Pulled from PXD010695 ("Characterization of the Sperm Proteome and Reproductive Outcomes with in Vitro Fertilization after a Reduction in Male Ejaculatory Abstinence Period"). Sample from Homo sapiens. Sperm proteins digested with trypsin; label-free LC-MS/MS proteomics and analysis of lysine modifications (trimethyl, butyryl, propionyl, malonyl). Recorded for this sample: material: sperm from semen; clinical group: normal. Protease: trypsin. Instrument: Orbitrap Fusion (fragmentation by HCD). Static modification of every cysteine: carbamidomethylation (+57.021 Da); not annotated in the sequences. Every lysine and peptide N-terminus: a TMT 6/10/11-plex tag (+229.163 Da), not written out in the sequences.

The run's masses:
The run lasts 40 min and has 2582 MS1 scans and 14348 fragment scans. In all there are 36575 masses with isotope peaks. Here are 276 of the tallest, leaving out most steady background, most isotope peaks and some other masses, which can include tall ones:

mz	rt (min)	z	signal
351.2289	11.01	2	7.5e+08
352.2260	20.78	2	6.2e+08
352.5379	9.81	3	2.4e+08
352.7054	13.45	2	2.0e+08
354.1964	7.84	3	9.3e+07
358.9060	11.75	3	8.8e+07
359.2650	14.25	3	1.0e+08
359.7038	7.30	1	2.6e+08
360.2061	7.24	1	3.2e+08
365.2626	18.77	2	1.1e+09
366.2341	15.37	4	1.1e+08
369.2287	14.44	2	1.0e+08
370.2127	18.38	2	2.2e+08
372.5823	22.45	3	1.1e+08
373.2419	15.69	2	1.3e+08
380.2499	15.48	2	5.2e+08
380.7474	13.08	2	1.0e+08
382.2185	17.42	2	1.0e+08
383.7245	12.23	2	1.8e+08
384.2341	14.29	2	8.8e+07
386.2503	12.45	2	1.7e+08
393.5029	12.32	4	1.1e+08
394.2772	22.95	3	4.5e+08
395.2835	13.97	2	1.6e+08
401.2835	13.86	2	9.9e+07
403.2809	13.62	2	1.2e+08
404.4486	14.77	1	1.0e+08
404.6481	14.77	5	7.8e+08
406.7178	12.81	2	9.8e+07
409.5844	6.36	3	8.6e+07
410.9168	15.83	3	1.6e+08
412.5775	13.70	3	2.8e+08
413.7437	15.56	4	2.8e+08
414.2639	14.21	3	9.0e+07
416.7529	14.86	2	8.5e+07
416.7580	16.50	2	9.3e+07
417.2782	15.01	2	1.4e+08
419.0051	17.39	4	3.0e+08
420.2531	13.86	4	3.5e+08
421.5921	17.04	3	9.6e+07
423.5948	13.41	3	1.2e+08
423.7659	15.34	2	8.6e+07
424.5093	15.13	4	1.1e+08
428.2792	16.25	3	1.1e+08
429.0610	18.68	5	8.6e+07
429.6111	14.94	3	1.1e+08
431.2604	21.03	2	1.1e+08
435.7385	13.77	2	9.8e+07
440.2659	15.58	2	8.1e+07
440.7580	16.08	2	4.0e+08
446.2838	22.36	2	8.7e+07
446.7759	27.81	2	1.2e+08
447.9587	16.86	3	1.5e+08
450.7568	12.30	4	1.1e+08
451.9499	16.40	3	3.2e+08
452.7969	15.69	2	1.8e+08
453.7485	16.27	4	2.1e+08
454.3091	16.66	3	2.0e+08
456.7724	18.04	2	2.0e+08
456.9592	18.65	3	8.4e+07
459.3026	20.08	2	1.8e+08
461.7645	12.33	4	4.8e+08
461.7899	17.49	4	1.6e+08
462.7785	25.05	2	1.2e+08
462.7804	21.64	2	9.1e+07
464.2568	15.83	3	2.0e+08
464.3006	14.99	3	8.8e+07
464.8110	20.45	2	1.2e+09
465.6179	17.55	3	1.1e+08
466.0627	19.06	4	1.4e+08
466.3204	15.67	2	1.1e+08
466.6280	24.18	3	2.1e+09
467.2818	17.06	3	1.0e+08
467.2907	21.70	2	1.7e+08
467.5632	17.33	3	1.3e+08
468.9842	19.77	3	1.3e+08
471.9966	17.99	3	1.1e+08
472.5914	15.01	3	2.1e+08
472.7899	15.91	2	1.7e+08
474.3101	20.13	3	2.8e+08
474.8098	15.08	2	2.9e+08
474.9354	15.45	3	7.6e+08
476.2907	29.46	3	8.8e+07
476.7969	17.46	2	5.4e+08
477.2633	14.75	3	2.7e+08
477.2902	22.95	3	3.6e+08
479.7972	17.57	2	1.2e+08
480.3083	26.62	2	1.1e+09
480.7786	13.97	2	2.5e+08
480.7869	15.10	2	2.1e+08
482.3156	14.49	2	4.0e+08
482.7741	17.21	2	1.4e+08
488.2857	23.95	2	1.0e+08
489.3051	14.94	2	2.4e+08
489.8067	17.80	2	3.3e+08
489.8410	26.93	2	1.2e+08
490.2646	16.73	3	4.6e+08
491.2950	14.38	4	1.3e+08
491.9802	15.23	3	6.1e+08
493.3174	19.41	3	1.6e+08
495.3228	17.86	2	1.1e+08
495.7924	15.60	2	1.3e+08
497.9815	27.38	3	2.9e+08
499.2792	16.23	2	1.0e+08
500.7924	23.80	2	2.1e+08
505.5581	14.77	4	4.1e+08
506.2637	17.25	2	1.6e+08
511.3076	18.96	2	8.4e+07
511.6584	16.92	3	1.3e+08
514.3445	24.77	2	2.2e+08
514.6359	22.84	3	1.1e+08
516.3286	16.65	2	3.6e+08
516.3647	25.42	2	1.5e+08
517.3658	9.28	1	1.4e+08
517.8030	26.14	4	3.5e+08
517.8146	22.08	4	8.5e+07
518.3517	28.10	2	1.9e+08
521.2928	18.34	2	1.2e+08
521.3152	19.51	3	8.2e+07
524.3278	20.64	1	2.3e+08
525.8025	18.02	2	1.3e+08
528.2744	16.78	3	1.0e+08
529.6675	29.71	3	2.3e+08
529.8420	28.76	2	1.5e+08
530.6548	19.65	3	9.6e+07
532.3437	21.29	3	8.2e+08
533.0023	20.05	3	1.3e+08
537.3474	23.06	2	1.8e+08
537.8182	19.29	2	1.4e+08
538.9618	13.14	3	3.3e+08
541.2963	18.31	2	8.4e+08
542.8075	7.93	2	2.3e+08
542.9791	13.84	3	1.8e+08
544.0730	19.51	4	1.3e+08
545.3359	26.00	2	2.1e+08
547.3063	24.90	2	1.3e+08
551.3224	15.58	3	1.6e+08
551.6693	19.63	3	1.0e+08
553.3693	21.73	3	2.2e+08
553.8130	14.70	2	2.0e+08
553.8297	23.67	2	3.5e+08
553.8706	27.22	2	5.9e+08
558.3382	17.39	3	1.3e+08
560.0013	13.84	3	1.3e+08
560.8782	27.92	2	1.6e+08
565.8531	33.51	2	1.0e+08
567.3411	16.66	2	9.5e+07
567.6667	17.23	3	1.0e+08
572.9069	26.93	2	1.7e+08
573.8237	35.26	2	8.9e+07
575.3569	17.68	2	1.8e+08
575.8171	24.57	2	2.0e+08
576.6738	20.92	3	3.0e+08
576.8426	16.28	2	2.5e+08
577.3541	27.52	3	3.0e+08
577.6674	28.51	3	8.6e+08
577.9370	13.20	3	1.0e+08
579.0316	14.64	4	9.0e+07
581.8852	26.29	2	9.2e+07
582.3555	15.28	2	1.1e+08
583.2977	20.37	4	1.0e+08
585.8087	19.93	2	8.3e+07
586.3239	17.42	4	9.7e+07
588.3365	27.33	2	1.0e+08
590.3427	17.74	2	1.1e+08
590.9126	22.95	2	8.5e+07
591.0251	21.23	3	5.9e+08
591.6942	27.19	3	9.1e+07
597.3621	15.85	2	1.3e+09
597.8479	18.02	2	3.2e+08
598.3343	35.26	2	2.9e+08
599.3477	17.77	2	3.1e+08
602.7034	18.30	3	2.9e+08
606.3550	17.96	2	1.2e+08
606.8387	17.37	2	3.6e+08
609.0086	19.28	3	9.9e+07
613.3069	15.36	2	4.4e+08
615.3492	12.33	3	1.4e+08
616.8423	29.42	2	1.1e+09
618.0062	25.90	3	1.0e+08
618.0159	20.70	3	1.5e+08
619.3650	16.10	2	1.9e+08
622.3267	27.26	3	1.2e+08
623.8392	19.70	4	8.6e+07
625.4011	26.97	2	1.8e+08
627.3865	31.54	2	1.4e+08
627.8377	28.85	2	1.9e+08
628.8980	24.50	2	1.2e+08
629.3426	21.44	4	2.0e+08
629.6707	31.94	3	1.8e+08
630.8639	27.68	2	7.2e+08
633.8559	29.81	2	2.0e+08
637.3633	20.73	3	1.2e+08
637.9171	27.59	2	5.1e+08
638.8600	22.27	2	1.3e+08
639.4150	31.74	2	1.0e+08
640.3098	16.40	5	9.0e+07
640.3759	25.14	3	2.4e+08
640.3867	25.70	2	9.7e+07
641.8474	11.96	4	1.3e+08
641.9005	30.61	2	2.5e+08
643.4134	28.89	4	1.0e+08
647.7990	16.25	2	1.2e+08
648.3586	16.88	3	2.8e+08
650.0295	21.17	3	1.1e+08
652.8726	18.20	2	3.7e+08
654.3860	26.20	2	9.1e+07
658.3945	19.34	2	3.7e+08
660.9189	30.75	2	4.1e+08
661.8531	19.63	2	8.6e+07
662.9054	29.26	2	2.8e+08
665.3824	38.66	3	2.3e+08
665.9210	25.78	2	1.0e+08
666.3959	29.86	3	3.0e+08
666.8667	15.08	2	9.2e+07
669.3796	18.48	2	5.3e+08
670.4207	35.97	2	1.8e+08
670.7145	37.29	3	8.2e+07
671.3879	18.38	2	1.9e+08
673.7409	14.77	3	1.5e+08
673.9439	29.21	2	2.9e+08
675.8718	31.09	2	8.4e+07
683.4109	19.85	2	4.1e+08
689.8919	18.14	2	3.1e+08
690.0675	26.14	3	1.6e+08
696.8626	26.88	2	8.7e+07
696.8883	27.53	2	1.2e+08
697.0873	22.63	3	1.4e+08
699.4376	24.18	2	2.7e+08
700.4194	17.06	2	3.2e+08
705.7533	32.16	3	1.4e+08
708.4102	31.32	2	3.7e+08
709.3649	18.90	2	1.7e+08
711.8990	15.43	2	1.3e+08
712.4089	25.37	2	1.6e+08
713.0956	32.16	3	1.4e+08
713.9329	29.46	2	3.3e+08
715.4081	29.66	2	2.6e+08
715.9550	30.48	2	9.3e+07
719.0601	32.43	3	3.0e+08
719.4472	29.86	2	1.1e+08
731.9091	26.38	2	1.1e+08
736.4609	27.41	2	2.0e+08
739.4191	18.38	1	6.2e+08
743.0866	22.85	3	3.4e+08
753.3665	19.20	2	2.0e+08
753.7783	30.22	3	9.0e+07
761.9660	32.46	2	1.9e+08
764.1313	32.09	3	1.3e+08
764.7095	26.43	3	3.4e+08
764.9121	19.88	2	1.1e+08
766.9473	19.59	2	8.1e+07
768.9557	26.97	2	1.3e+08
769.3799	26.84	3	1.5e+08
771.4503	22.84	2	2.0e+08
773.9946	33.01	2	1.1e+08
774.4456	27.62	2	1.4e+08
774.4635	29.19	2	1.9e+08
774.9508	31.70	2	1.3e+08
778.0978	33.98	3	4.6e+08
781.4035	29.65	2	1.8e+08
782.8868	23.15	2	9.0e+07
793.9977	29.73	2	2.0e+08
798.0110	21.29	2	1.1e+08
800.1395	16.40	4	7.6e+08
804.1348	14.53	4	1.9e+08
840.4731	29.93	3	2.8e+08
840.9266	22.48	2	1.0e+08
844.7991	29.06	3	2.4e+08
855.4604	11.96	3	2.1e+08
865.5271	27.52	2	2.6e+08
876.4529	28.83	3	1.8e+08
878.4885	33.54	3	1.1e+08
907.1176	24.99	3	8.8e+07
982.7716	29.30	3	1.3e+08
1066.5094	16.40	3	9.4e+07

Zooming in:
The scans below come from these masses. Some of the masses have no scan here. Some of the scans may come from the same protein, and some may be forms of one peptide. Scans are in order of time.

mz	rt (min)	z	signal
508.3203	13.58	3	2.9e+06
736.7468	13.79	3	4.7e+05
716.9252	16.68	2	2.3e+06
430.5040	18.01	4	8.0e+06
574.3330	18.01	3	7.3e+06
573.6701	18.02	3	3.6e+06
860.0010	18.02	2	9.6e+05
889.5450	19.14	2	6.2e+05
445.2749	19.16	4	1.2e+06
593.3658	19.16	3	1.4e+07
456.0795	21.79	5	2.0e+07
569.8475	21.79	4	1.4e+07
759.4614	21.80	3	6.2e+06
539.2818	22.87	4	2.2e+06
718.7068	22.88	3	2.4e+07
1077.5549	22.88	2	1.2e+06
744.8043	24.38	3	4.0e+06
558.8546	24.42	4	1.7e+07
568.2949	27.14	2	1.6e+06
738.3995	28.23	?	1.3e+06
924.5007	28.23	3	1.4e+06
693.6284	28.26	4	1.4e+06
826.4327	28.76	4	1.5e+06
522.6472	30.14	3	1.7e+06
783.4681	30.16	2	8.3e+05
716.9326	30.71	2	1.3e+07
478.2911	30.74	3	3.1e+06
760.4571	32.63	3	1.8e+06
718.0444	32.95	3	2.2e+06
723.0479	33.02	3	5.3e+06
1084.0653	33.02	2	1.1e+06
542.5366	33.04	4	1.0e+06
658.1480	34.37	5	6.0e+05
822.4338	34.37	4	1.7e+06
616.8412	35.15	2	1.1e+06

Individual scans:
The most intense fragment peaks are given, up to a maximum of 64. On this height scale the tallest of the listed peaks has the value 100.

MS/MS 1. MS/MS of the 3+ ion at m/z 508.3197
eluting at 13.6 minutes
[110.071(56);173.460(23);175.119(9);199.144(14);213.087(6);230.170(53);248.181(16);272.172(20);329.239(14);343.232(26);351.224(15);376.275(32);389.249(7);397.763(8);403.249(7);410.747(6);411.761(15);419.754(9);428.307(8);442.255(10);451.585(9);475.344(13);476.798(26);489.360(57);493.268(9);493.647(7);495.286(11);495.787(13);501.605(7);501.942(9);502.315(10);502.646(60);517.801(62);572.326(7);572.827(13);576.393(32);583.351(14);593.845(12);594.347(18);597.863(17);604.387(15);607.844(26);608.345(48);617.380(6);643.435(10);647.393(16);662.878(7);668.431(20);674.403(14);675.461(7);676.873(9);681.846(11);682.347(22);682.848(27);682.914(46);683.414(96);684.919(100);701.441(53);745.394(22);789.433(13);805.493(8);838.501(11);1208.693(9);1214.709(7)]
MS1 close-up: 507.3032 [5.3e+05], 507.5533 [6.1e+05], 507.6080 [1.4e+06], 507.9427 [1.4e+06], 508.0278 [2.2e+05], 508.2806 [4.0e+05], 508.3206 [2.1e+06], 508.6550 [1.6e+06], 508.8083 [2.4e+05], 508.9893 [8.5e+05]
Candidate: VVTRHPDLK
Reliability: 0.99
From: Calpain small subunit 1 (CAPNS1, P04632)
What each peak is: 110.07 imm. H, 230.17 tag ion, 329.24 b1, 343.23 b4²⁺, 351.22 y4²⁺, 376.28 y1, 403.25 b5-NH3²⁺, 410.75 y5-H2O²⁺, 411.76 b5²⁺, 419.75 y5²⁺, 428.31 b2, 489.36 y2, 502.32 p-H2O³⁺, 502.65 p-NH3³⁺, 517.80 b7²⁺, 597.86 y8²⁺, 604.39 y3, 668.43 b4-NH3, 701.44 y4, 805.49 b5-NH3, 838.50 y5

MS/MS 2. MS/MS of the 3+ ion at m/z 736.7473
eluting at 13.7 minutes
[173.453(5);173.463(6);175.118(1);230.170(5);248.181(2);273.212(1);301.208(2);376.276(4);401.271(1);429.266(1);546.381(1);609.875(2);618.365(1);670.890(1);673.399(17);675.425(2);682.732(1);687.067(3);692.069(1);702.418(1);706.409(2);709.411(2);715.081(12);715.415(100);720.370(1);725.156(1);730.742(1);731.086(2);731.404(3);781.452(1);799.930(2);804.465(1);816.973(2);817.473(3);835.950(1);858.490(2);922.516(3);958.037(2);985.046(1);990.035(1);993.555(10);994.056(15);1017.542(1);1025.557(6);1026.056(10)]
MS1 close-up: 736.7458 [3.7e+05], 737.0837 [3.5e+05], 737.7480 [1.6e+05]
Candidate: AQM[Oxidation]ASAGQGKEEAVK
Reliability: 0.90
From: Myosin-14 (MYH14, Q7Z406)
What each peak is: 230.17 tag ion, 273.21 a1, 301.21 b1, 376.28 y1, 401.27 a2, 429.27 b2, 546.38 y3, 609.88 y7²⁺, 675.43 y4, 702.42 y9²⁺, 715.42 p-CH4SO³⁺, 730.74 p-H2O³⁺, 781.45 y11²⁺, 804.47 y5, 816.97 y12²⁺, 817.47 y12²⁺+i

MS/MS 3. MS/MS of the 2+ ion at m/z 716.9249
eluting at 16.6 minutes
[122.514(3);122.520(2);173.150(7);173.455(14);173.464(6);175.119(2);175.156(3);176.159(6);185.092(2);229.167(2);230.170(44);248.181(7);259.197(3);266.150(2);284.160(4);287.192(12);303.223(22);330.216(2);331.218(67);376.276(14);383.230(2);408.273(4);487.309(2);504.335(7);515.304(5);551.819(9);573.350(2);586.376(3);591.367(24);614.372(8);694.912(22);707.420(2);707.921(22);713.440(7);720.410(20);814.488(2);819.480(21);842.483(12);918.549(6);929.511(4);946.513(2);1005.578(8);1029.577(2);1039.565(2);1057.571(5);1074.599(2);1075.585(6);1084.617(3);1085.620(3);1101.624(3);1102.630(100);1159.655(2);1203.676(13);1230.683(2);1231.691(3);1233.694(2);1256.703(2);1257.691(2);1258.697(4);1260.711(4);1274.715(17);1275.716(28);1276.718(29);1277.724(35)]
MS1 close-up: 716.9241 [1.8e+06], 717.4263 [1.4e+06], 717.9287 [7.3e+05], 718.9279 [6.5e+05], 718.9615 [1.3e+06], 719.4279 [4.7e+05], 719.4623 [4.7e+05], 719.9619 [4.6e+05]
Candidate: TPSVVESQK
Reliability: 0.99
From: Uncharacterized protein C2orf74 (C2orf74, A8MZ97)
What each peak is: 185.09 internal PS, 230.17 tag ion, 266.15 internal PSV-H2O, 284.16 internal PSV, 303.22 a1, 331.22 b1, 376.28 y1, 383.23 internal PSVV, 487.31 a3, 504.34 y2, 515.30 b3, 551.82 y8²⁺, 573.35 y3-H2O, 586.38 a4, 591.37 y3, 614.37 b4, 707.92 p-H2O²⁺, 713.44 b5, 720.41 y4, 814.49 a6, 819.48 y5, 842.48 b6, 918.55 y6, 929.51 b7, 1005.58 y7, 1029.58 a8, 1039.57 b8-H2O, 1057.57 b8, 1084.62 y8-H2O, 1085.62 y8-H2O+i, 1102.63 y8

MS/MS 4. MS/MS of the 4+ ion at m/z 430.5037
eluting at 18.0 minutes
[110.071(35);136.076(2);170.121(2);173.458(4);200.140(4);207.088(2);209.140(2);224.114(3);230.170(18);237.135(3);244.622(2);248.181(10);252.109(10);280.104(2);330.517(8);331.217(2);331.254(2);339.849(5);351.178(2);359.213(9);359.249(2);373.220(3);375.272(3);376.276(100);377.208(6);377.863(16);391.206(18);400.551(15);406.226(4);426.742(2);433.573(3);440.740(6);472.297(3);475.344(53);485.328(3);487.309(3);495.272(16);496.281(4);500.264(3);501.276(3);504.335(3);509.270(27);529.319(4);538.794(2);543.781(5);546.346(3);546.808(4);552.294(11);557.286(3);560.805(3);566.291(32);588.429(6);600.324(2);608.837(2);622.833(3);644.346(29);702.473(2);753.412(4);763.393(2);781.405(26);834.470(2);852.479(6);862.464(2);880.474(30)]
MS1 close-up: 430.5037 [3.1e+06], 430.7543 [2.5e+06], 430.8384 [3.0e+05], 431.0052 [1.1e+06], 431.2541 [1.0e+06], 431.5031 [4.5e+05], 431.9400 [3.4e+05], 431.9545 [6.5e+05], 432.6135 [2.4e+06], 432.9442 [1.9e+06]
Candidate: ELGDHVHNLVK
Reliability: 0.99
From: Ferritin, mitochondrial (FTMT, Q8N4E7)
What each peak is: 110.07 imm. H, 209.14 internal HV-CO, 224.11 internal HN-CO, 230.17 tag ion, 237.14 internal HV, 252.11 internal HN, 331.22 a1, 339.85 b7³⁺, 351.18 internal VHN, 359.21 b1, 359.25 y1-NH3, 376.28 y1, 377.86 b8³⁺, 391.21 b5²⁺, 440.74 b6²⁺, 472.30 b2, 475.34 y2, 500.26 b7-H2O²⁺, 509.27 b7²⁺, 529.32 b3, 557.29 b8-H2O²⁺, 566.29 b8²⁺, 588.43 y3, 622.83 b9²⁺, 644.35 b4, 702.47 y4, 753.41 a5, 763.39 b5-H2O, 781.41 b5, 852.48 a6, 862.46 b6-H2O, 880.47 b6

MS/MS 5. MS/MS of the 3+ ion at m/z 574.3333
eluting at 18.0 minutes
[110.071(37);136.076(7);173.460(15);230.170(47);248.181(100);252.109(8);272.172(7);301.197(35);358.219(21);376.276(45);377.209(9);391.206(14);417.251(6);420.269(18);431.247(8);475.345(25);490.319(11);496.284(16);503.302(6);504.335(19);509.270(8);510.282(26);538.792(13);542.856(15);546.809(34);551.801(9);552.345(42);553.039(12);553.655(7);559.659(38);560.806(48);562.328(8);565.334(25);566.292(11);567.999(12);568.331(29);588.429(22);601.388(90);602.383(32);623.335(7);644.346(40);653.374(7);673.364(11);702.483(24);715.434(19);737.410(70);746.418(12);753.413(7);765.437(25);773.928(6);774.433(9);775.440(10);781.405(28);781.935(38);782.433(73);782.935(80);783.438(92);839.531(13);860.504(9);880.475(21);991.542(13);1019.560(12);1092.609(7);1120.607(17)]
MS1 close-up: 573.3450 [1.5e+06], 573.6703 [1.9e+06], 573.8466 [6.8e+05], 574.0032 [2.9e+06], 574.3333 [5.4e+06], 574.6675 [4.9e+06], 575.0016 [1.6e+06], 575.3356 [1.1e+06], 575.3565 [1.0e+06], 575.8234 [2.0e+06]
Candidate: ELGDHVHNLVK with an M+2 precursor
Reliability: 0.90
From: Ferritin, mitochondrial (FTMT, Q8N4E7)
What each peak is: 110.07 imm. H, 230.17 tag ion, 376.28 y1, 391.21 b5²⁺, 420.27 y5²⁺, 475.35 y2, 509.27 b7²⁺, 566.29 b8²⁺, 568.00 p-NH3³⁺, 568.33 p-NH3³⁺+i, 588.43 y3, 644.35 b4, 753.41 a5, 781.41 b5, 839.53 y5, 880.48 b6

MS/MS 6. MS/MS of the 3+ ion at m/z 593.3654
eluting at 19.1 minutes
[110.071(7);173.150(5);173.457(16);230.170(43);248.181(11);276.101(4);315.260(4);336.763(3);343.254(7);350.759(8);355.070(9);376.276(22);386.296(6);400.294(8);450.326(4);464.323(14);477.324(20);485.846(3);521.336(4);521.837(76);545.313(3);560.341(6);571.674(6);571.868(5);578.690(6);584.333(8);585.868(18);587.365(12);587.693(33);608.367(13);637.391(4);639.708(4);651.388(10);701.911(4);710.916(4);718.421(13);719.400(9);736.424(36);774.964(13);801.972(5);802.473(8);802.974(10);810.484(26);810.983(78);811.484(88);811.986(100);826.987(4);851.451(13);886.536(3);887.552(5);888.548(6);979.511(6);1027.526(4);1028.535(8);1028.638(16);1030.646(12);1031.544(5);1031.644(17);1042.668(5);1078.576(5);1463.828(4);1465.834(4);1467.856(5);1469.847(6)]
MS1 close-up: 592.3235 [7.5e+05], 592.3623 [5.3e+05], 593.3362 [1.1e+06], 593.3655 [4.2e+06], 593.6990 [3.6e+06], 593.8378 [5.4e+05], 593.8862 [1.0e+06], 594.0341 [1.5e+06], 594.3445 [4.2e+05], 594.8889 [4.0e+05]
Candidate: LKVQDQMTK
Reliability: 0.99
From: Nucleoporin p54 (NUP54, Q7Z3B4)
What each peak is: 230.17 tag ion, 315.26 a1, 343.25 b1, 350.76 b2²⁺, 376.28 y1, 400.29 b3²⁺, 464.32 b4²⁺, 477.32 y2, 521.84 b5²⁺, 585.87 b6²⁺, 587.37 p-H2O³⁺, 587.69 p-NH3³⁺, 608.37 y3, 651.39 b7²⁺, 701.91 b8²⁺, 718.42 y8²⁺, 719.40 y4-NH3, 736.42 y4, 851.45 y5, 979.51 y6, 1042.67 b5, 1078.58 y7

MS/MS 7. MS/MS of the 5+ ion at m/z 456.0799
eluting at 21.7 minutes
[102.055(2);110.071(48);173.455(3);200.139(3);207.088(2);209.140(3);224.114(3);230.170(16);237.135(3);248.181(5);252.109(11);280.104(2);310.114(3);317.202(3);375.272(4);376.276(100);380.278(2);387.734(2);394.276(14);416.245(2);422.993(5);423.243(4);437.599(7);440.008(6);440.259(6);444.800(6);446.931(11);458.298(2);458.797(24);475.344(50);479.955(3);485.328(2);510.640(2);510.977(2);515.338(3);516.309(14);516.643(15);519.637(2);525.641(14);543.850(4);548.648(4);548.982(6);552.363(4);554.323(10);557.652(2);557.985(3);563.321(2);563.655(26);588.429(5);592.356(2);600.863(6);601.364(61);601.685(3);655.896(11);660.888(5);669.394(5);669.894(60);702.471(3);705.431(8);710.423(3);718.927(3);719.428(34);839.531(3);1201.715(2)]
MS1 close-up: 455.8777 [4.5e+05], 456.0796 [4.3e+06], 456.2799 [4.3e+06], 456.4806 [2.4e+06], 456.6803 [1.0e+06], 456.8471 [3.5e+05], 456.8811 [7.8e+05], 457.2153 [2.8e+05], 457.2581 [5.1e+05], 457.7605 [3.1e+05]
Relative to scan 4, the neutral mass is about 557.38 Da heavier. Recurring here: that scan's y1, y2, y3 and y4. Shifted by that mass, divided by the ion's charge: that scan's b4 to 1201.72 (b7 here), b5²⁺ to 669.89 (b8²⁺ here), b6²⁺ to 719.43 (b9²⁺ here), b7³⁺ to 525.64 (b10³⁺ here), b8³⁺ to 563.66 (b11³⁺ here).
Candidate: SIKELGDHVHNLVK
Reliability: 0.99
From: Ferritin, mitochondrial (FTMT, Q8N4E7)
What each peak is: 102.06 imm. E, 110.07 imm. H, 209.14 internal HV-CO, 224.11 internal HN-CO, 230.17 tag ion, 237.14 internal HV, 252.11 internal HN, 310.11 internal GDH, 317.20 b1, 376.28 y1, 394.28 b3²⁺, 446.93 b8³⁺, 458.80 b4²⁺, 475.34 y2, 479.96 b9³⁺, 515.34 b5²⁺, 525.64 b10³⁺, 543.85 b6²⁺, 563.66 b11³⁺, 588.43 y3, 592.36 b7-H2O²⁺, 601.36 b7²⁺, 660.89 b8-H2O²⁺, 669.89 b8²⁺, 702.47 y4, 710.42 b9-H2O²⁺, 719.43 b9²⁺, 839.53 y5, 1201.72 b7

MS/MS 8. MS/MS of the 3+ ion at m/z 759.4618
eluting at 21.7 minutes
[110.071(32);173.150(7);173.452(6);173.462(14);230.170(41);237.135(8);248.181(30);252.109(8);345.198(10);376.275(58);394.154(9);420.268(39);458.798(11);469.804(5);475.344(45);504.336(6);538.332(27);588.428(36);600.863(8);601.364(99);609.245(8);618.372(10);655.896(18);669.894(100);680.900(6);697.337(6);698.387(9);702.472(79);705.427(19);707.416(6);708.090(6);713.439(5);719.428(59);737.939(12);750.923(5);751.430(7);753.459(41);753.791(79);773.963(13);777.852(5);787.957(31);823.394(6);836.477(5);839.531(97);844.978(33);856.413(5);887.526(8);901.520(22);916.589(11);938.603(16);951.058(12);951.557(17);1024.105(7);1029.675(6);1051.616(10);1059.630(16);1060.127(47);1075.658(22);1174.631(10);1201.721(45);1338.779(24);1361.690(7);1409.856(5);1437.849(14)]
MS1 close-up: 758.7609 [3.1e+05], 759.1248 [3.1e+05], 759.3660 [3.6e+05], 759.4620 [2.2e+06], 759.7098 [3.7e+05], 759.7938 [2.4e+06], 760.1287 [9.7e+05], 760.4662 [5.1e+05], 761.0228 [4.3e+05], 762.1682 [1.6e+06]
Same neutral mass as scan 7, at another charge and at about the same time. Recurring here: that scan's b7²⁺, b8²⁺, b9²⁺, y1, y2, y3, y4 and y5.
Candidate: SIKELGDHVHNLVK
Reliability: 0.99
From: Ferritin, mitochondrial (FTMT, Q8N4E7)
What each peak is: 110.07 imm. H, 230.17 tag ion, 237.14 internal HV, 252.11 internal HN, 376.28 y1, 420.27 y5²⁺, 458.80 b4²⁺, 469.80 y6²⁺, 475.34 y2, 538.33 y7²⁺, 588.43 y3, 601.36 b7²⁺, 669.89 b8²⁺, 680.90 y10²⁺, 702.47 y4, 719.43 b9²⁺, 753.46 p-H2O³⁺, 753.79 p-NH3³⁺, 787.96 b10²⁺, 839.53 y5, 844.98 b11²⁺, 901.52 b12²⁺, 916.59 b4, 938.60 y6, 951.06 b13²⁺, 951.56 b13²⁺+i, 1029.68 b5, 1075.66 y7, 1201.72 b7, 1338.78 b8, 1409.86 a9, 1437.85 b9

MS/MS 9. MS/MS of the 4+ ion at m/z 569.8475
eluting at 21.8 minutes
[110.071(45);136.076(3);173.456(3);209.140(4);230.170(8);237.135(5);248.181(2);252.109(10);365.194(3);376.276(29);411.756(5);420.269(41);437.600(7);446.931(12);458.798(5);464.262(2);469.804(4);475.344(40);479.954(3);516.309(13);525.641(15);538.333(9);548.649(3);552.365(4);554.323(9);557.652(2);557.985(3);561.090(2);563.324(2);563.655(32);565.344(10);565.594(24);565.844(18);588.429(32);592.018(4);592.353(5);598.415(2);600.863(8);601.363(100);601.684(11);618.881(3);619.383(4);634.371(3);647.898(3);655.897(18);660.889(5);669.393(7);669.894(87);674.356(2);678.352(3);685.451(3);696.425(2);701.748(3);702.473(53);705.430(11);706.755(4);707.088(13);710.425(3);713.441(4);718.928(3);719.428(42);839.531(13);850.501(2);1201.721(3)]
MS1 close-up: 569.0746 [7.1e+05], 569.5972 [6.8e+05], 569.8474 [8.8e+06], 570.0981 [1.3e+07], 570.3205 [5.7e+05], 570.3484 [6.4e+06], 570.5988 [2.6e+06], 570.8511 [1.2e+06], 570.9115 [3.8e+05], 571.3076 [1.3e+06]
The same neutral mass as scan 7, at another charge and at about the same time. Shared peaks include scan 7's b9³⁺, b10³⁺, b11³⁺, y1, y2, y3, y4 and y5.
Candidate: SIKELGDHVHNLVK
Reliability: 0.99
From: Ferritin, mitochondrial (FTMT, Q8N4E7)
What each peak is: 110.07 imm. H, 209.14 internal HV-CO, 230.17 tag ion, 237.14 internal HV, 252.11 internal HN, 365.19 internal HNL, 376.28 y1, 411.76 y5-NH3²⁺, 420.27 y5²⁺, 446.93 b8³⁺, 458.80 b4²⁺, 464.26 internal VHNL, 469.80 y6²⁺, 475.34 y2, 479.95 b9³⁺, 525.64 b10³⁺, 538.33 y7²⁺, 563.66 b11³⁺, 565.34 p-H2O⁴⁺, 565.59 p-NH3⁴⁺, 565.84 p-NH3⁴⁺+i, 588.43 y3, 592.35 b7-H2O²⁺, 601.36 b7²⁺, 634.37 b13³⁺, 660.89 b8-H2O²⁺, 669.89 b8²⁺, 685.45 y4-NH3, 702.47 y4, 710.43 b9-H2O²⁺, 719.43 b9²⁺, 839.53 y5, 1201.72 b7

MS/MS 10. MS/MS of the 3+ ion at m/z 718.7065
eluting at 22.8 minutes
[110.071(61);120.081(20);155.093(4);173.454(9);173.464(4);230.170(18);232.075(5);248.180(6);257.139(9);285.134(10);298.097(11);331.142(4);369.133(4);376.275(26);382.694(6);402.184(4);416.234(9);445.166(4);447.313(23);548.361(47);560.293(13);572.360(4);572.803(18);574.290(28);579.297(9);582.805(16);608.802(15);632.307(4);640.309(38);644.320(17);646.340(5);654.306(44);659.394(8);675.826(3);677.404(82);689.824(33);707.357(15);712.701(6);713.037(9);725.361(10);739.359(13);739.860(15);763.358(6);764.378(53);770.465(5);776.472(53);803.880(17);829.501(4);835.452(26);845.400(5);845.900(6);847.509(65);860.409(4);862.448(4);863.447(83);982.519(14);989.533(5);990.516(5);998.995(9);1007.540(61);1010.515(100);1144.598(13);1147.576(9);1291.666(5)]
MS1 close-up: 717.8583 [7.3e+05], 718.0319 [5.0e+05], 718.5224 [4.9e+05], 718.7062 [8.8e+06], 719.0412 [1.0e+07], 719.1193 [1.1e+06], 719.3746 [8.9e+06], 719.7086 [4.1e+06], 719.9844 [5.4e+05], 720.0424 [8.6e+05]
Candidate: GEYQGVFHCAVETAK
Reliability: 0.99
From: Mitochondrial dicarboxylate carrier (SLC25A10, Q9UBX3)
What each peak is: 110.07 imm. H, 120.08 imm. F, 230.17 tag ion, 232.08 internal CA, 257.14 internal FH-CO, 285.13 internal FH, 298.10 internal HC, 331.14 internal CAV, 369.13 internal HCA, 376.28 y1, 416.23 b2, 445.17 internal FHC, 447.31 y2, 548.36 y3, 572.80 y8²⁺, 574.29 b8²⁺, 579.30 b3, 646.34 y9²⁺, 654.31 b9²⁺, 659.39 y4-H2O, 677.40 y4, 689.82 b10²⁺, 707.36 b4, 712.70 p-H2O³⁺, 713.04 p-NH3³⁺, 739.36 b11²⁺, 739.86 b11²⁺+i, 764.38 b5, 776.47 y5, 803.88 b12²⁺, 829.50 y6-H2O, 835.45 a6, 845.40 b13-H2O²⁺, 845.90 b13-H2O²⁺+i, 847.51 y6, 863.45 b6, 982.52 a7, 989.53 y7-H2O, 990.52 y7-NH3, 1007.54 y7, 1010.52 b7, 1144.60 y8, 1147.58 b8, 1291.67 y9

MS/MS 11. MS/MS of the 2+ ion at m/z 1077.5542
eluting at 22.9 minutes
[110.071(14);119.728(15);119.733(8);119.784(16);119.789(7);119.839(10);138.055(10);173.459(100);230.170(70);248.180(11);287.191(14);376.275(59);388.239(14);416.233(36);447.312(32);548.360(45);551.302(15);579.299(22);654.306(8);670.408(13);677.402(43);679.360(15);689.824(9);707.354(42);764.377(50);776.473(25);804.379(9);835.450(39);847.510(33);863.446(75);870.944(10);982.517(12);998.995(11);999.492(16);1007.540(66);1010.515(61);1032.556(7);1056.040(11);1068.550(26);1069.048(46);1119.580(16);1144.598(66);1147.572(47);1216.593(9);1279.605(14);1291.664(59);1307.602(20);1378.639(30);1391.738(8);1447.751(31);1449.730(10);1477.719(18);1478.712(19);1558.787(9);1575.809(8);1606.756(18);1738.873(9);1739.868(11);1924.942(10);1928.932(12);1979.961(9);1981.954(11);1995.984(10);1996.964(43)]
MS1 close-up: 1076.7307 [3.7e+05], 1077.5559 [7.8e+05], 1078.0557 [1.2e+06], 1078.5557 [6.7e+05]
Same neutral mass as scan 10, in a different charge state and at about the same time. The peaks in common include scan 10's y2, y3, y4, y5, y6, y7, y8 and y9.
Candidate: GEYQGVFHCAVETAK
Reliability: 0.99
From: Mitochondrial dicarboxylate carrier (SLC25A10, Q9UBX3)
What each peak is: 110.07 imm. H, 230.17 tag ion, 287.19 b1, 376.28 y1, 388.24 a2, 416.23 b2, 447.31 y2, 548.36 y3, 551.30 a3, 579.30 b3, 654.31 b9²⁺, 677.40 y4, 679.36 a4, 689.82 b10²⁺, 707.35 b4, 764.38 b5, 776.47 y5, 835.45 a6, 847.51 y6, 863.45 b6, 982.52 a7, 1007.54 y7, 1010.52 b7, 1068.55 p-H2O²⁺, 1069.05 p-NH3²⁺, 1119.58 a8, 1144.60 y8, 1147.57 b8, 1279.61 a9, 1291.66 y9, 1307.60 b9, 1378.64 b10, 1447.75 y11, 1477.72 b11, 1478.71 b11+i, 1558.79 y12-NH3, 1575.81 y12, 1606.76 b12, 1738.87 y13, 1739.87 y13+i

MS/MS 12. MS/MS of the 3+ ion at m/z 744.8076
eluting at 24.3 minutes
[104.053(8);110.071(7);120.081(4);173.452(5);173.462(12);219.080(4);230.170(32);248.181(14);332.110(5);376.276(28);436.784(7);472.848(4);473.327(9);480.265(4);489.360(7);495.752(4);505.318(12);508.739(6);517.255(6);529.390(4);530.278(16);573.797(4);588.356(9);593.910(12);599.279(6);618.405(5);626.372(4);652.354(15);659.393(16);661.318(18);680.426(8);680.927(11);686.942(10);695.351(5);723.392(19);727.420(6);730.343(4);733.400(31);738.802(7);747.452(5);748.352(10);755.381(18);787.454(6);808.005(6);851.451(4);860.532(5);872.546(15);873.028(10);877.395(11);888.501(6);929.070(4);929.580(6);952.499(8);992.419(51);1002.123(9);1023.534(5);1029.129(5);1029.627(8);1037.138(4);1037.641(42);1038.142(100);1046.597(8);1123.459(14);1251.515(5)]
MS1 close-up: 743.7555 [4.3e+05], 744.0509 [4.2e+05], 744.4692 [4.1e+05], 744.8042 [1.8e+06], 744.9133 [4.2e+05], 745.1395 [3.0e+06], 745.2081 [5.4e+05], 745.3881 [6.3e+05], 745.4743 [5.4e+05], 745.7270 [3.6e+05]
Candidate: KKLEGELEELK
Reliability: 0.90
From: Myosin-14 (MYH14, Q7Z406)
What each peak is: 230.17 tag ion, 376.28 y1, 472.85 b2²⁺, 489.36 y2, 529.39 b3²⁺, 593.91 b4²⁺, 618.41 y3, 686.94 b6²⁺, 738.80 p-H2O³⁺, 747.45 y4, 808.01 b8²⁺, 860.53 y5, 929.07 b10²⁺, 929.58 b10²⁺+i, 1046.60 y7

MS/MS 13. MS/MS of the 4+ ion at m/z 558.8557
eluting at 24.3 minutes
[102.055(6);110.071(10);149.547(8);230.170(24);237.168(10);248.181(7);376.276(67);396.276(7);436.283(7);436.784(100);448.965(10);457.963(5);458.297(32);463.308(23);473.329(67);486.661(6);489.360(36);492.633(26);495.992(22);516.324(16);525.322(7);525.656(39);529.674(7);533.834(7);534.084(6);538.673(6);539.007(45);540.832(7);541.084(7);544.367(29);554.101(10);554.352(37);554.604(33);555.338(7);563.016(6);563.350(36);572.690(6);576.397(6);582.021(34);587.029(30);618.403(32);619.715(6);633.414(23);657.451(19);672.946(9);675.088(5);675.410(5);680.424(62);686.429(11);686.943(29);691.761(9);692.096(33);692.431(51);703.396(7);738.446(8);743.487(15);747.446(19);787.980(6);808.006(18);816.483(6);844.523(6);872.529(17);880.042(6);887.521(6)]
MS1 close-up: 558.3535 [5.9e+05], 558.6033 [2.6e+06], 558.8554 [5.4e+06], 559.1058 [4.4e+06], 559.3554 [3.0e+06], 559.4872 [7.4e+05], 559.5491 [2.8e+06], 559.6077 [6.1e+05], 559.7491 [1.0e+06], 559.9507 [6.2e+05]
Same neutral mass as scan 12, at another charge and at about the same time. The peaks in common include scan 12's b6²⁺, b8²⁺, y1, y2, y3 and y4.
Candidate: KKLEGELEELK
Reliability: 0.99
From: Myosin-14 (MYH14, Q7Z406)
What each peak is: 102.06 imm. E, 230.17 tag ion, 376.28 y1, 396.28 b4³⁺, 458.30 b6³⁺, 489.36 y2, 495.99 b7³⁺, 539.01 b8³⁺, 554.35 p-H2O⁴⁺, 554.60 p-NH3⁴⁺, 582.02 b9³⁺, 618.40 y3, 619.72 b10³⁺, 686.94 b6²⁺, 743.49 b7²⁺, 747.45 y4, 808.01 b8²⁺, 872.53 b9²⁺

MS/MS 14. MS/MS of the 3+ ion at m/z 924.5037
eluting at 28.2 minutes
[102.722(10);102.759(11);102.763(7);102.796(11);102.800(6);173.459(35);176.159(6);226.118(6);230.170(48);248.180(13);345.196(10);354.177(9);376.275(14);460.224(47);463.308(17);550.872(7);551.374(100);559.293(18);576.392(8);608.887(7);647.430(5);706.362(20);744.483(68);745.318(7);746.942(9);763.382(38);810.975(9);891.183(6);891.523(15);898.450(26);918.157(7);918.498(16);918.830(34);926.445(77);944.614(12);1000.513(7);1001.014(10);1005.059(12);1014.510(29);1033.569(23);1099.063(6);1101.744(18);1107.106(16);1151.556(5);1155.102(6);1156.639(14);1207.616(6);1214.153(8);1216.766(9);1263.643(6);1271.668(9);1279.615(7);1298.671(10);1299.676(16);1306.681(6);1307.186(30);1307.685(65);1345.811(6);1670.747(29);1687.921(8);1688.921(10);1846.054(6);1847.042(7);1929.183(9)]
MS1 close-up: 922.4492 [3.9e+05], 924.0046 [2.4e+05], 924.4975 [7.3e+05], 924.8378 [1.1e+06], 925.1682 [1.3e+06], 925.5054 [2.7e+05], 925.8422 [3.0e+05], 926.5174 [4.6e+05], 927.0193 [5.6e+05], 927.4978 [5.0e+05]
Candidate: DDVFGYPQQFEDKPALSK
Reliability: 0.99
From: Ubiquitin carboxyl-terminal hydrolase 9X (USP9X, Q93008)
What each peak is: 226.12 internal PQ, 230.17 tag ion, 345.20 b1, 354.18 internal PQQ, 376.28 y1, 460.22 b2, 463.31 y2, 551.37 y6²⁺, 559.29 b3, 576.39 y3, 608.89 y7²⁺, 647.43 y4, 706.36 b4, 744.48 y5, 745.32 internal PQQFED, 746.94 y9²⁺, 763.38 b5, 810.98 y10²⁺, 898.45 a6, 918.50 p-H2O³⁺, 918.83 p-NH3³⁺, 926.45 b6, 1005.06 y13²⁺, 1014.51 b13²⁺, 1033.57 y14²⁺, 1101.74 y6, 1107.11 y15²⁺, 1151.56 b8, 1155.10 b16²⁺, 1156.64 y16²⁺, 1214.15 y17²⁺, 1216.77 y7, 1279.62 b9, 1345.81 y8, 1670.75 b12, 1846.05 y12, 1847.04 y12+i

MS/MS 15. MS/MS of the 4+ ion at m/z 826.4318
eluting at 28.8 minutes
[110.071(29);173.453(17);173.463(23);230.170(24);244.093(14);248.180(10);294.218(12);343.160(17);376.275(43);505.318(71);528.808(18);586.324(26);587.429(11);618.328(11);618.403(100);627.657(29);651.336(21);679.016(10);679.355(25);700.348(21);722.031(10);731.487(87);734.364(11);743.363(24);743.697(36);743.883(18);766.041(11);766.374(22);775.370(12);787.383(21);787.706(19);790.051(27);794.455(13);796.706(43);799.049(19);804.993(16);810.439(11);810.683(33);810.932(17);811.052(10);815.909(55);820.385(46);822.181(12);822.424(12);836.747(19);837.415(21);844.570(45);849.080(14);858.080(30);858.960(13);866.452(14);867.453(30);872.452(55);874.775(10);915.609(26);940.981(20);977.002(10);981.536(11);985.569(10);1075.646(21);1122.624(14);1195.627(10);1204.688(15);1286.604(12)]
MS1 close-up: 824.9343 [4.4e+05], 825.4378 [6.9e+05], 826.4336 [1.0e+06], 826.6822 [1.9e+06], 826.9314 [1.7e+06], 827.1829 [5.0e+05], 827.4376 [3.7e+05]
Candidate: KPEQDDWESGLHAM[Oxidation]ECALLLEK
Reliability: 0.99
From: Ferritin, mitochondrial (FTMT, Q8N4E7)
What each peak is: 110.07 imm. H, 230.17 tag ion, 244.09 internal QD, 294.22 b1²⁺, 376.28 y1, 505.32 y2, 528.81 b5²⁺, 586.32 b6²⁺, 587.43 b1, 618.40 y3, 627.66 b12³⁺, 651.34 b13³⁺, 679.36 b7²⁺, 700.35 b14³⁺, 731.49 y4, 743.36 b15³⁺, 743.70 b15³⁺+i, 743.88 b8²⁺, 796.71 b16³⁺, 815.91 b10²⁺, 820.39 b17³⁺, 822.18 p-NH3⁴⁺, 844.57 y5, 858.08 b18³⁺, 872.45 b11²⁺, 915.61 y6, 940.98 b12²⁺, 1075.65 y7, 1204.69 y8, 1286.60 b18²⁺

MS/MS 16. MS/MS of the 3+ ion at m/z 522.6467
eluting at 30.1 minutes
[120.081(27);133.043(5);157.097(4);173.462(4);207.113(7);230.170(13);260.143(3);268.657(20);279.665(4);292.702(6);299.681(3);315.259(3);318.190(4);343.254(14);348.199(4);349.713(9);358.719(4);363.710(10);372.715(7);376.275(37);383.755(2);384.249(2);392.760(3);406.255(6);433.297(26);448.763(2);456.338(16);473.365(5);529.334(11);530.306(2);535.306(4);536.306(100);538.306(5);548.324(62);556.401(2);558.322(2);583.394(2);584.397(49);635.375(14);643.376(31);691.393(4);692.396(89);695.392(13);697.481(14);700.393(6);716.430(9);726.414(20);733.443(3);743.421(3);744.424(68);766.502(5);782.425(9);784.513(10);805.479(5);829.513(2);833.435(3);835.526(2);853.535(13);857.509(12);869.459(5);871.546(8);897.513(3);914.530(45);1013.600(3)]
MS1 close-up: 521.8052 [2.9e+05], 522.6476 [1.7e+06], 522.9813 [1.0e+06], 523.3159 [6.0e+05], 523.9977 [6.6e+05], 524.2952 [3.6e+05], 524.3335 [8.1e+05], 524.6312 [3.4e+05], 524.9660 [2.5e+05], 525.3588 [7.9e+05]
Candidate: LLQISSFN[Deamidated]GK
Reliability: 0.99
From: Ubiquitin carboxyl-terminal hydrolase 9X (USP9X, Q93008) (or a close relative)
What each peak is: 120.08 imm. F, 230.17 tag ion, 315.26 a1, 343.25 b1, 348.20 y4²⁺, 376.28 y1, 433.30 y2, 456.34 b2, 548.32 y3, 556.40 a3, 584.40 b3, 695.39 y4, 697.48 b4, 766.50 b5-H2O, 782.43 y5, 784.51 b5, 853.54 b6-H2O, 869.46 y6, 871.55 b6

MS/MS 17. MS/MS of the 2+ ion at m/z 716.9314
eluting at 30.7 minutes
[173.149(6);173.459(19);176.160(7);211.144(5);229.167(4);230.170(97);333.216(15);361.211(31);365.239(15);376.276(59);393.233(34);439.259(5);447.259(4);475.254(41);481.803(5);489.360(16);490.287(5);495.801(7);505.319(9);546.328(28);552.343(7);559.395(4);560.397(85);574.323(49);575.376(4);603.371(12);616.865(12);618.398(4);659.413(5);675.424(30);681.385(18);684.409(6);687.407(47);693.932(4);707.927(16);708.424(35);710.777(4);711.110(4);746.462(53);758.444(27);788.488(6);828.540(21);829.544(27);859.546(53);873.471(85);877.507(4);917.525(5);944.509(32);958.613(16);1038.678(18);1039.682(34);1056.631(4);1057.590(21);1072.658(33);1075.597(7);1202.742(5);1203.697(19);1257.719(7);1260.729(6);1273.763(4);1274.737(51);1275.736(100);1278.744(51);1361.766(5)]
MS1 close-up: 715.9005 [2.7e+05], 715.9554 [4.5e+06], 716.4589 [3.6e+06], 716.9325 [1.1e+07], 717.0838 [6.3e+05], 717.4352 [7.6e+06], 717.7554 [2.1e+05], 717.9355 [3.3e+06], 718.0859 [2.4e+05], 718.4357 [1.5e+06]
Candidate: MNVLADALK
Reliability: 0.99
From: Small ribosomal subunit protein uS8 (RPS15A, P62244)
What each peak is: 230.17 tag ion, 333.22 a1, 361.21 b1, 376.28 y1, 447.26 a2, 475.25 b2, 489.36 y2, 546.33 a3, 560.40 y3, 574.32 b3, 659.41 a4, 675.42 y4, 687.41 b4, 707.93 p-H2O²⁺, 708.42 p-NH3²⁺, 746.46 y5, 758.44 b5, 859.55 y6, 873.47 b6, 944.51 b7, 958.61 y7, 1057.59 b8, 1072.66 y8
Further peaks fit a co-eluting peptide: YPLPLIEK, 2+, precursor 715.95. Ions: 490.29 b2, 505.32 y2, 603.37 b3, 618.40 y3, 828.54 y5, 1038.68 y7

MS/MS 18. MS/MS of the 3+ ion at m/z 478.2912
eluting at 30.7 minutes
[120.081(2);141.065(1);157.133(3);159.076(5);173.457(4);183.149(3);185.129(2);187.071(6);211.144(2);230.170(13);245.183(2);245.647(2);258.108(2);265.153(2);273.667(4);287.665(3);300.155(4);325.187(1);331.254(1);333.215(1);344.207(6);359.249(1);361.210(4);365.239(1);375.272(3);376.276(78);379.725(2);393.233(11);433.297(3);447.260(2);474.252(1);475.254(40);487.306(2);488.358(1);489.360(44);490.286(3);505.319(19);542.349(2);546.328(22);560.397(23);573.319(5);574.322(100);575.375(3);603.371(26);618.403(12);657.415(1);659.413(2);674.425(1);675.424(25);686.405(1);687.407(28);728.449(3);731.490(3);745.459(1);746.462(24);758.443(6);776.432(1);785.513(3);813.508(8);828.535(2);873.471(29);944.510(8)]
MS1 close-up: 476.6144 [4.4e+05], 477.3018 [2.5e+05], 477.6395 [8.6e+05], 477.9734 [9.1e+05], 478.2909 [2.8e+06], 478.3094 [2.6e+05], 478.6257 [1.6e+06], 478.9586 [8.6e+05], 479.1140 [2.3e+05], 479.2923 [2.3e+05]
Same neutral mass as scan 17, at another charge and at about the same time. Recurring here: that scan's b5, b6, b7, y1, y2, y3, y4 and y5.
Candidate: MNVLADALK
Reliability: 0.99
From: Small ribosomal subunit protein uS8 (RPS15A, P62244)
What each peak is: 157.13 internal LA-CO, 159.08 internal AD-CO, 185.13 internal LA, 187.07 internal AD, 230.17 tag ion, 245.18 y2²⁺, 258.11 internal ADA, 300.16 internal LAD, 333.22 a1, 359.25 y1-NH3, 361.21 b1, 376.28 y1, 447.26 a2, 475.25 b2, 489.36 y2, 546.33 a3, 560.40 y3, 574.32 b3, 657.42 y4-H2O, 659.41 a4, 675.42 y4, 687.41 b4, 728.45 y5-H2O, 746.46 y5, 758.44 b5, 873.47 b6, 944.51 b7
Further peaks fit a co-eluting peptide: YPLPLIEK, 3+, precursor 477.64. Ions: 490.29 b2, 505.32 y2, 603.37 b3, 618.40 y3, 731.49 y4, 813.51 b5, 828.54 y5

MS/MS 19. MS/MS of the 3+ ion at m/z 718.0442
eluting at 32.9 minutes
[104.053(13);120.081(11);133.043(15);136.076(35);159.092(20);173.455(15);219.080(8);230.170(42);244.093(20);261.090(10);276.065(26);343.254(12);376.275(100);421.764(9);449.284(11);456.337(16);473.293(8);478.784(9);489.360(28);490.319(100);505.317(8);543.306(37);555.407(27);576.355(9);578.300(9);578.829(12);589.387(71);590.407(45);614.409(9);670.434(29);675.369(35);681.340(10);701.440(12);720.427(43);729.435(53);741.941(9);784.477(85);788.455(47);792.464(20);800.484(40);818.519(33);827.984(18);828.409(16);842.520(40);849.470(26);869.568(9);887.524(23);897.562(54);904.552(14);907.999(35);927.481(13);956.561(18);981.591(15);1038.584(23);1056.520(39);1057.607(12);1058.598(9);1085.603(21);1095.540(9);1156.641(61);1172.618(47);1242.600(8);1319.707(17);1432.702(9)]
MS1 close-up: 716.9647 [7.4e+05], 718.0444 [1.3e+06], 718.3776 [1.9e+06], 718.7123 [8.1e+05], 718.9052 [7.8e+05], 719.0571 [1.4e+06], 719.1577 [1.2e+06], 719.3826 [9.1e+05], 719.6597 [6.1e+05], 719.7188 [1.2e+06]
Candidate: ILVDNLCDMEMVNK
Reliability: 0.99
From: Protein phosphatase 1 regulatory subunit 12A (PPP1R12A, O14974)
What each peak is: 104.05 imm. M, 133.04 imm. C(cam), 230.17 tag ion, 343.25 b1, 376.28 y1, 456.34 b2, 473.29 y2-NH3, 490.32 y2, 555.41 b3, 589.39 y3, 670.43 b4, 720.43 y4, 784.48 b5, 849.47 y5, 869.57 a6, 897.56 b6, 1095.54 y7, 1172.62 b8, 1432.70 b10

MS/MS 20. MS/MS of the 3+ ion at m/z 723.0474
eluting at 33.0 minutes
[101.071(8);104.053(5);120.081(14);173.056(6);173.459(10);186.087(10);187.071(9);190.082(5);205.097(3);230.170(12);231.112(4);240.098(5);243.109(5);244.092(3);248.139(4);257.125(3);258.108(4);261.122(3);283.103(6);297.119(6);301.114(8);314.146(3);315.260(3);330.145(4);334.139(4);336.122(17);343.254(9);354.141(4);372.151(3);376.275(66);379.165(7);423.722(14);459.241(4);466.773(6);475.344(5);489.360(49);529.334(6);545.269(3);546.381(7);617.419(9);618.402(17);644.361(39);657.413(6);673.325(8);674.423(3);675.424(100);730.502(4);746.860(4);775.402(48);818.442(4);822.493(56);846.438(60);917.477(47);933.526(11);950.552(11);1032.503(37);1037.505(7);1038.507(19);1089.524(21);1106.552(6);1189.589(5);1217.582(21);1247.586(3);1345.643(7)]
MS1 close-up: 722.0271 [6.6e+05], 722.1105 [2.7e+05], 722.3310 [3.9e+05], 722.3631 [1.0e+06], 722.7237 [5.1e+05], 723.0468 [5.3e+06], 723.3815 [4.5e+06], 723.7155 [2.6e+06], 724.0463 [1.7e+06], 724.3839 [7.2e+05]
Candidate: LWDMAADGQQFGEIK
Reliability: 0.99
From: F-box/WD repeat-containing protein 9 (FBXW9, Q5XUX1)
What each peak is: 101.07 imm. Q, 104.05 imm. M, 120.08 imm. F, 173.06 internal DG, 186.09 internal GQ, 187.07 internal AD, 205.10 internal FG, 230.17 tag ion, 244.09 internal ADG, 257.13 internal QQ, 258.11 internal AAD, 301.11 internal DGQ, 314.15 internal GQQ, 315.26 a1, 334.14 internal FGE, 343.25 b1, 372.15 internal ADGQ, 376.28 y1, 466.77 y6-H2O²⁺, 489.36 y2, 529.33 b2, 618.40 y3, 644.36 b3, 657.41 y4-H2O, 675.42 y4, 775.40 b4, 818.44 a5, 822.49 y5, 846.44 b5, 917.48 b6, 933.53 y6-NH3, 950.55 y6, 1032.50 b7, 1089.52 b8, 1189.59 a9, 1217.58 b9, 1345.64 b10

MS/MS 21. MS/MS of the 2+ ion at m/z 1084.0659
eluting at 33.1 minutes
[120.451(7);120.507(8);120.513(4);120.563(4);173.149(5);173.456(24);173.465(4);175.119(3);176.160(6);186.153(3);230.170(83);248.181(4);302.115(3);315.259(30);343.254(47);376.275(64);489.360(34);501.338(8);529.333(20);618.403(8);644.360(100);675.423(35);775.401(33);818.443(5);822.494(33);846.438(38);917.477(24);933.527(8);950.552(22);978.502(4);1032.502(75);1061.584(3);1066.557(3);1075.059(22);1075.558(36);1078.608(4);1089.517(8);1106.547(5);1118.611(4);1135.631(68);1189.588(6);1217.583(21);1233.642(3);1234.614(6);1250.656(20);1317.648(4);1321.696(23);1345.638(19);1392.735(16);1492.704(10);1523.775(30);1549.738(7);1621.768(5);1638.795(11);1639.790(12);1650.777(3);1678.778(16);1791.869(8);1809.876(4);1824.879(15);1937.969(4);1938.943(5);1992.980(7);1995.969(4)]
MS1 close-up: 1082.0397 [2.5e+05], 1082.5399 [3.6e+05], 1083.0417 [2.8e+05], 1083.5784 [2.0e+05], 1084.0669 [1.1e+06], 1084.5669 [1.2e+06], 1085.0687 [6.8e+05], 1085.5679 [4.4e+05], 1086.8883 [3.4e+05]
Same neutral mass as scan 20, in a different charge state and at about the same time. Shared peaks include that scan's b9, b10, y1, y2, y3, y4, y5 and y6.
Candidate: LWDMAADGQQFGEIK
Reliability: 0.99
From: F-box/WD repeat-containing protein 9 (FBXW9, Q5XUX1)
What each peak is: 230.17 tag ion, 302.12 internal WD, 315.26 a1, 343.25 b1, 376.28 y1, 489.36 y2, 501.34 a2, 529.33 b2, 618.40 y3, 644.36 b3, 675.42 y4, 775.40 b4, 818.44 a5, 822.49 y5, 846.44 b5, 917.48 b6, 933.53 y6-NH3, 950.55 y6, 1032.50 b7, 1061.58 y7-NH3, 1075.06 p-H2O²⁺, 1075.56 p-NH3²⁺, 1078.61 y7, 1089.52 b8, 1118.61 y8-NH3, 1135.63 y8, 1189.59 a9, 1217.58 b9, 1233.64 y9-NH3, 1250.66 y9, 1317.65 a10, 1321.70 y10, 1345.64 b10, 1392.74 y11, 1492.70 b11, 1523.78 y12, 1549.74 b12, 1621.77 y13-NH3, 1638.80 y13, 1639.79 y13+i, 1650.78 a13, 1678.78 b13, 1791.87 b14, 1824.88 y14

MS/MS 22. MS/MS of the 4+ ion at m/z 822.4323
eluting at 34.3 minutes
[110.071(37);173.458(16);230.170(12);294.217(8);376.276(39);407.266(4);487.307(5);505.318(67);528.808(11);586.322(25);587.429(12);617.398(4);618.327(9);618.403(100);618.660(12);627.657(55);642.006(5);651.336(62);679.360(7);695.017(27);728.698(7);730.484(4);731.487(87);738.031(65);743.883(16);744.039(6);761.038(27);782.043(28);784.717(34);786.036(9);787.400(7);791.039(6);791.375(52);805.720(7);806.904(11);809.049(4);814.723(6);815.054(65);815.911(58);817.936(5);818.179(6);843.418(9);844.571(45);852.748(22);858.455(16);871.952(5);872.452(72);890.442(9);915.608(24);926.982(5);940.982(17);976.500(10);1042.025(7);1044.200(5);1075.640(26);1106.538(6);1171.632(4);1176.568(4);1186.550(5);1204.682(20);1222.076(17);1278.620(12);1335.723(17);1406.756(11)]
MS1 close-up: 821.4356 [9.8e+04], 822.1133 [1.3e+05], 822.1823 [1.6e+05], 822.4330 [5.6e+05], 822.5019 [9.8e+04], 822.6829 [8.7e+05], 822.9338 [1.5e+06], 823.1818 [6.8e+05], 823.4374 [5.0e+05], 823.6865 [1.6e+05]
Relative to scan 15, this peptide measures about 16.00 Da lighter. Shared peaks include that scan's y1, y2, y3, y4, y5, y6, y7 and y8. Shifted by that mass, divided by the ion's charge: that scan's b14³⁺ to 695.02, b15³⁺ to 738.03, b16³⁺ to 791.38, b17³⁺ to 815.05, b18²⁺ to 1278.62.
Candidate: KPEQDDWESGLHAMECALLLEK
Reliability: 0.99
From: Ferritin, mitochondrial (FTMT, Q8N4E7)
What each peak is: 110.07 imm. H, 230.17 tag ion, 294.22 b1²⁺, 376.28 y1, 407.27 b3²⁺, 487.31 y2-H2O, 505.32 y2, 528.81 b5²⁺, 586.32 b6²⁺, 587.43 b1, 618.40 y3, 627.66 b12³⁺, 651.34 b13³⁺, 679.36 b7²⁺, 695.02 b14³⁺, 731.49 y4, 738.03 b15³⁺, 743.88 b8²⁺, 787.40 b9²⁺, 791.38 b16³⁺, 806.90 b10-H2O²⁺, 815.05 b17³⁺, 815.91 b10²⁺, 817.94 p-H2O⁴⁺, 818.18 p-NH3⁴⁺, 844.57 y5, 852.75 b18³⁺, 872.45 b11²⁺, 890.44 b19³⁺, 915.61 y6, 940.98 b12²⁺, 976.50 b13²⁺, 1042.03 b14²⁺, 1075.64 y7, 1106.54 b15²⁺, 1171.63 b6, 1186.55 b16²⁺, 1204.68 y8, 1222.08 b17²⁺, 1278.62 b18²⁺, 1335.72 y9, 1406.76 y10

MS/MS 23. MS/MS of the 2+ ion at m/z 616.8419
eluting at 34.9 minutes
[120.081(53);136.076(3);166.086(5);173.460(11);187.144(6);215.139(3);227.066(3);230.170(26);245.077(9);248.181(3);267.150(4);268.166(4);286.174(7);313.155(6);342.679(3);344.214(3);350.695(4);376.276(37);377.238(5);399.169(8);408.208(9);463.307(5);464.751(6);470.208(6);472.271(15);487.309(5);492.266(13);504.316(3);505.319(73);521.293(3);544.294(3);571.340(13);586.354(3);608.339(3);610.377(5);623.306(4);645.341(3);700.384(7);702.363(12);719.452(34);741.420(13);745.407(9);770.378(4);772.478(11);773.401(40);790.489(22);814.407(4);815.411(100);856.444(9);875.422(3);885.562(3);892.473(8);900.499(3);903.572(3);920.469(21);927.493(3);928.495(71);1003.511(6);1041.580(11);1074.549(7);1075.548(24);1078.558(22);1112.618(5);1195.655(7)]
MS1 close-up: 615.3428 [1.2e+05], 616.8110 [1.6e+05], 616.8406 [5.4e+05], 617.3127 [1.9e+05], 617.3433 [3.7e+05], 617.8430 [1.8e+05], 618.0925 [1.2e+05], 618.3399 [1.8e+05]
Candidate: none found

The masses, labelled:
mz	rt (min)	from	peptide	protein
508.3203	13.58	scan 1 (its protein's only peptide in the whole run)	VVTRHPDLK	CAPNS1 (rests on one peptide)
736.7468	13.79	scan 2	AQM[Oxidation]ASAGQGKEEAVK	MYH14
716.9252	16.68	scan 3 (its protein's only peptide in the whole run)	TPSVVESQK	C2orf74 (rests on one peptide)
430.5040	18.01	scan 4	ELGDHVHNLVK	FTMT
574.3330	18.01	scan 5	ELGDHVHNLVK with an M+2 precursor	FTMT
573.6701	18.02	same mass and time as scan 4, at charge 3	ELGDHVHNLVK	FTMT
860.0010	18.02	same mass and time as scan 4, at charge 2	ELGDHVHNLVK	FTMT
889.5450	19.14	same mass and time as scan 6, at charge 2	LKVQDQMTK	NUP54
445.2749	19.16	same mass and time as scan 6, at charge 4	LKVQDQMTK	NUP54
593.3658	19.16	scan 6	LKVQDQMTK	NUP54
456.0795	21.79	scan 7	SIKELGDHVHNLVK	FTMT
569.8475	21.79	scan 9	SIKELGDHVHNLVK	FTMT
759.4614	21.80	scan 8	SIKELGDHVHNLVK	FTMT
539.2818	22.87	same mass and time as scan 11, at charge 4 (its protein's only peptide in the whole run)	GEYQGVFHCAVETAK	SLC25A10 (rests on one peptide)
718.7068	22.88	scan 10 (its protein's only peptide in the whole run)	GEYQGVFHCAVETAK	SLC25A10 (rests on one peptide)
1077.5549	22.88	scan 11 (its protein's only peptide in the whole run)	GEYQGVFHCAVETAK	SLC25A10 (rests on one peptide)
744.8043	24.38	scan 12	KKLEGELEELK	MYH14
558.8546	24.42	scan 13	KKLEGELEELK	MYH14
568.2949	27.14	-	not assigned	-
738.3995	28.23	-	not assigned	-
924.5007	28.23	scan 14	DDVFGYPQQFEDKPALSK	USP9X
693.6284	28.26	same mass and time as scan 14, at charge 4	DDVFGYPQQFEDKPALSK	USP9X
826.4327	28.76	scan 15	KPEQDDWESGLHAM[Oxidation]ECALLLEK	FTMT
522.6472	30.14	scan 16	LLQISSFN[Deamidated]GK	USP9X (or a close relative)
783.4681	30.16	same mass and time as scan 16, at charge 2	LLQISSFN[Deamidated]GK	USP9X (or a close relative)
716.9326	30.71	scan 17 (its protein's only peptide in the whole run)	MNVLADALK	RPS15A (rests on one peptide)
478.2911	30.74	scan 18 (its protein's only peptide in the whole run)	MNVLADALK	RPS15A (rests on one peptide)
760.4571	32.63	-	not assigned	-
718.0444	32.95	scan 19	ILVDNLCDMEMVNK	PPP1R12A
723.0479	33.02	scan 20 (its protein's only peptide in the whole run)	LWDMAADGQQFGEIK	FBXW9 (rests on one peptide)
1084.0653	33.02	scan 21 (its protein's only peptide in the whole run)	LWDMAADGQQFGEIK	FBXW9 (rests on one peptide)
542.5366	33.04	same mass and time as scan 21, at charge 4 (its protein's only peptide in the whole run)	LWDMAADGQQFGEIK	FBXW9 (rests on one peptide)
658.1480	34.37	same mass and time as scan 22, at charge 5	KPEQDDWESGLHAMECALLLEK	FTMT
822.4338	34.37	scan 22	KPEQDDWESGLHAMECALLLEK	FTMT
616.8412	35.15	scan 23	not assigned	-

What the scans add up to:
- Scans 2, 12 and 13: 2 peptides of Myosin-14 (MYH14, Q7Z406). These scans cover residues 1637-1662 of its 1995 residues.
- Scans 4, 5, 7, 8, 9, 15 and 22: 3 peptides of Ferritin, mitochondrial (FTMT, Q8N4E7). These scans cover residues 147-168 and 204-217 of its 242 residues.
- Scans 14 and 16: 2 peptides of Ubiquitin carboxyl-terminal hydrolase 9X (USP9X, Q93008). These scans cover residues 342-351 and 1615-1632 of its 2554 residues. 1 of the peptides could also come from a close relative.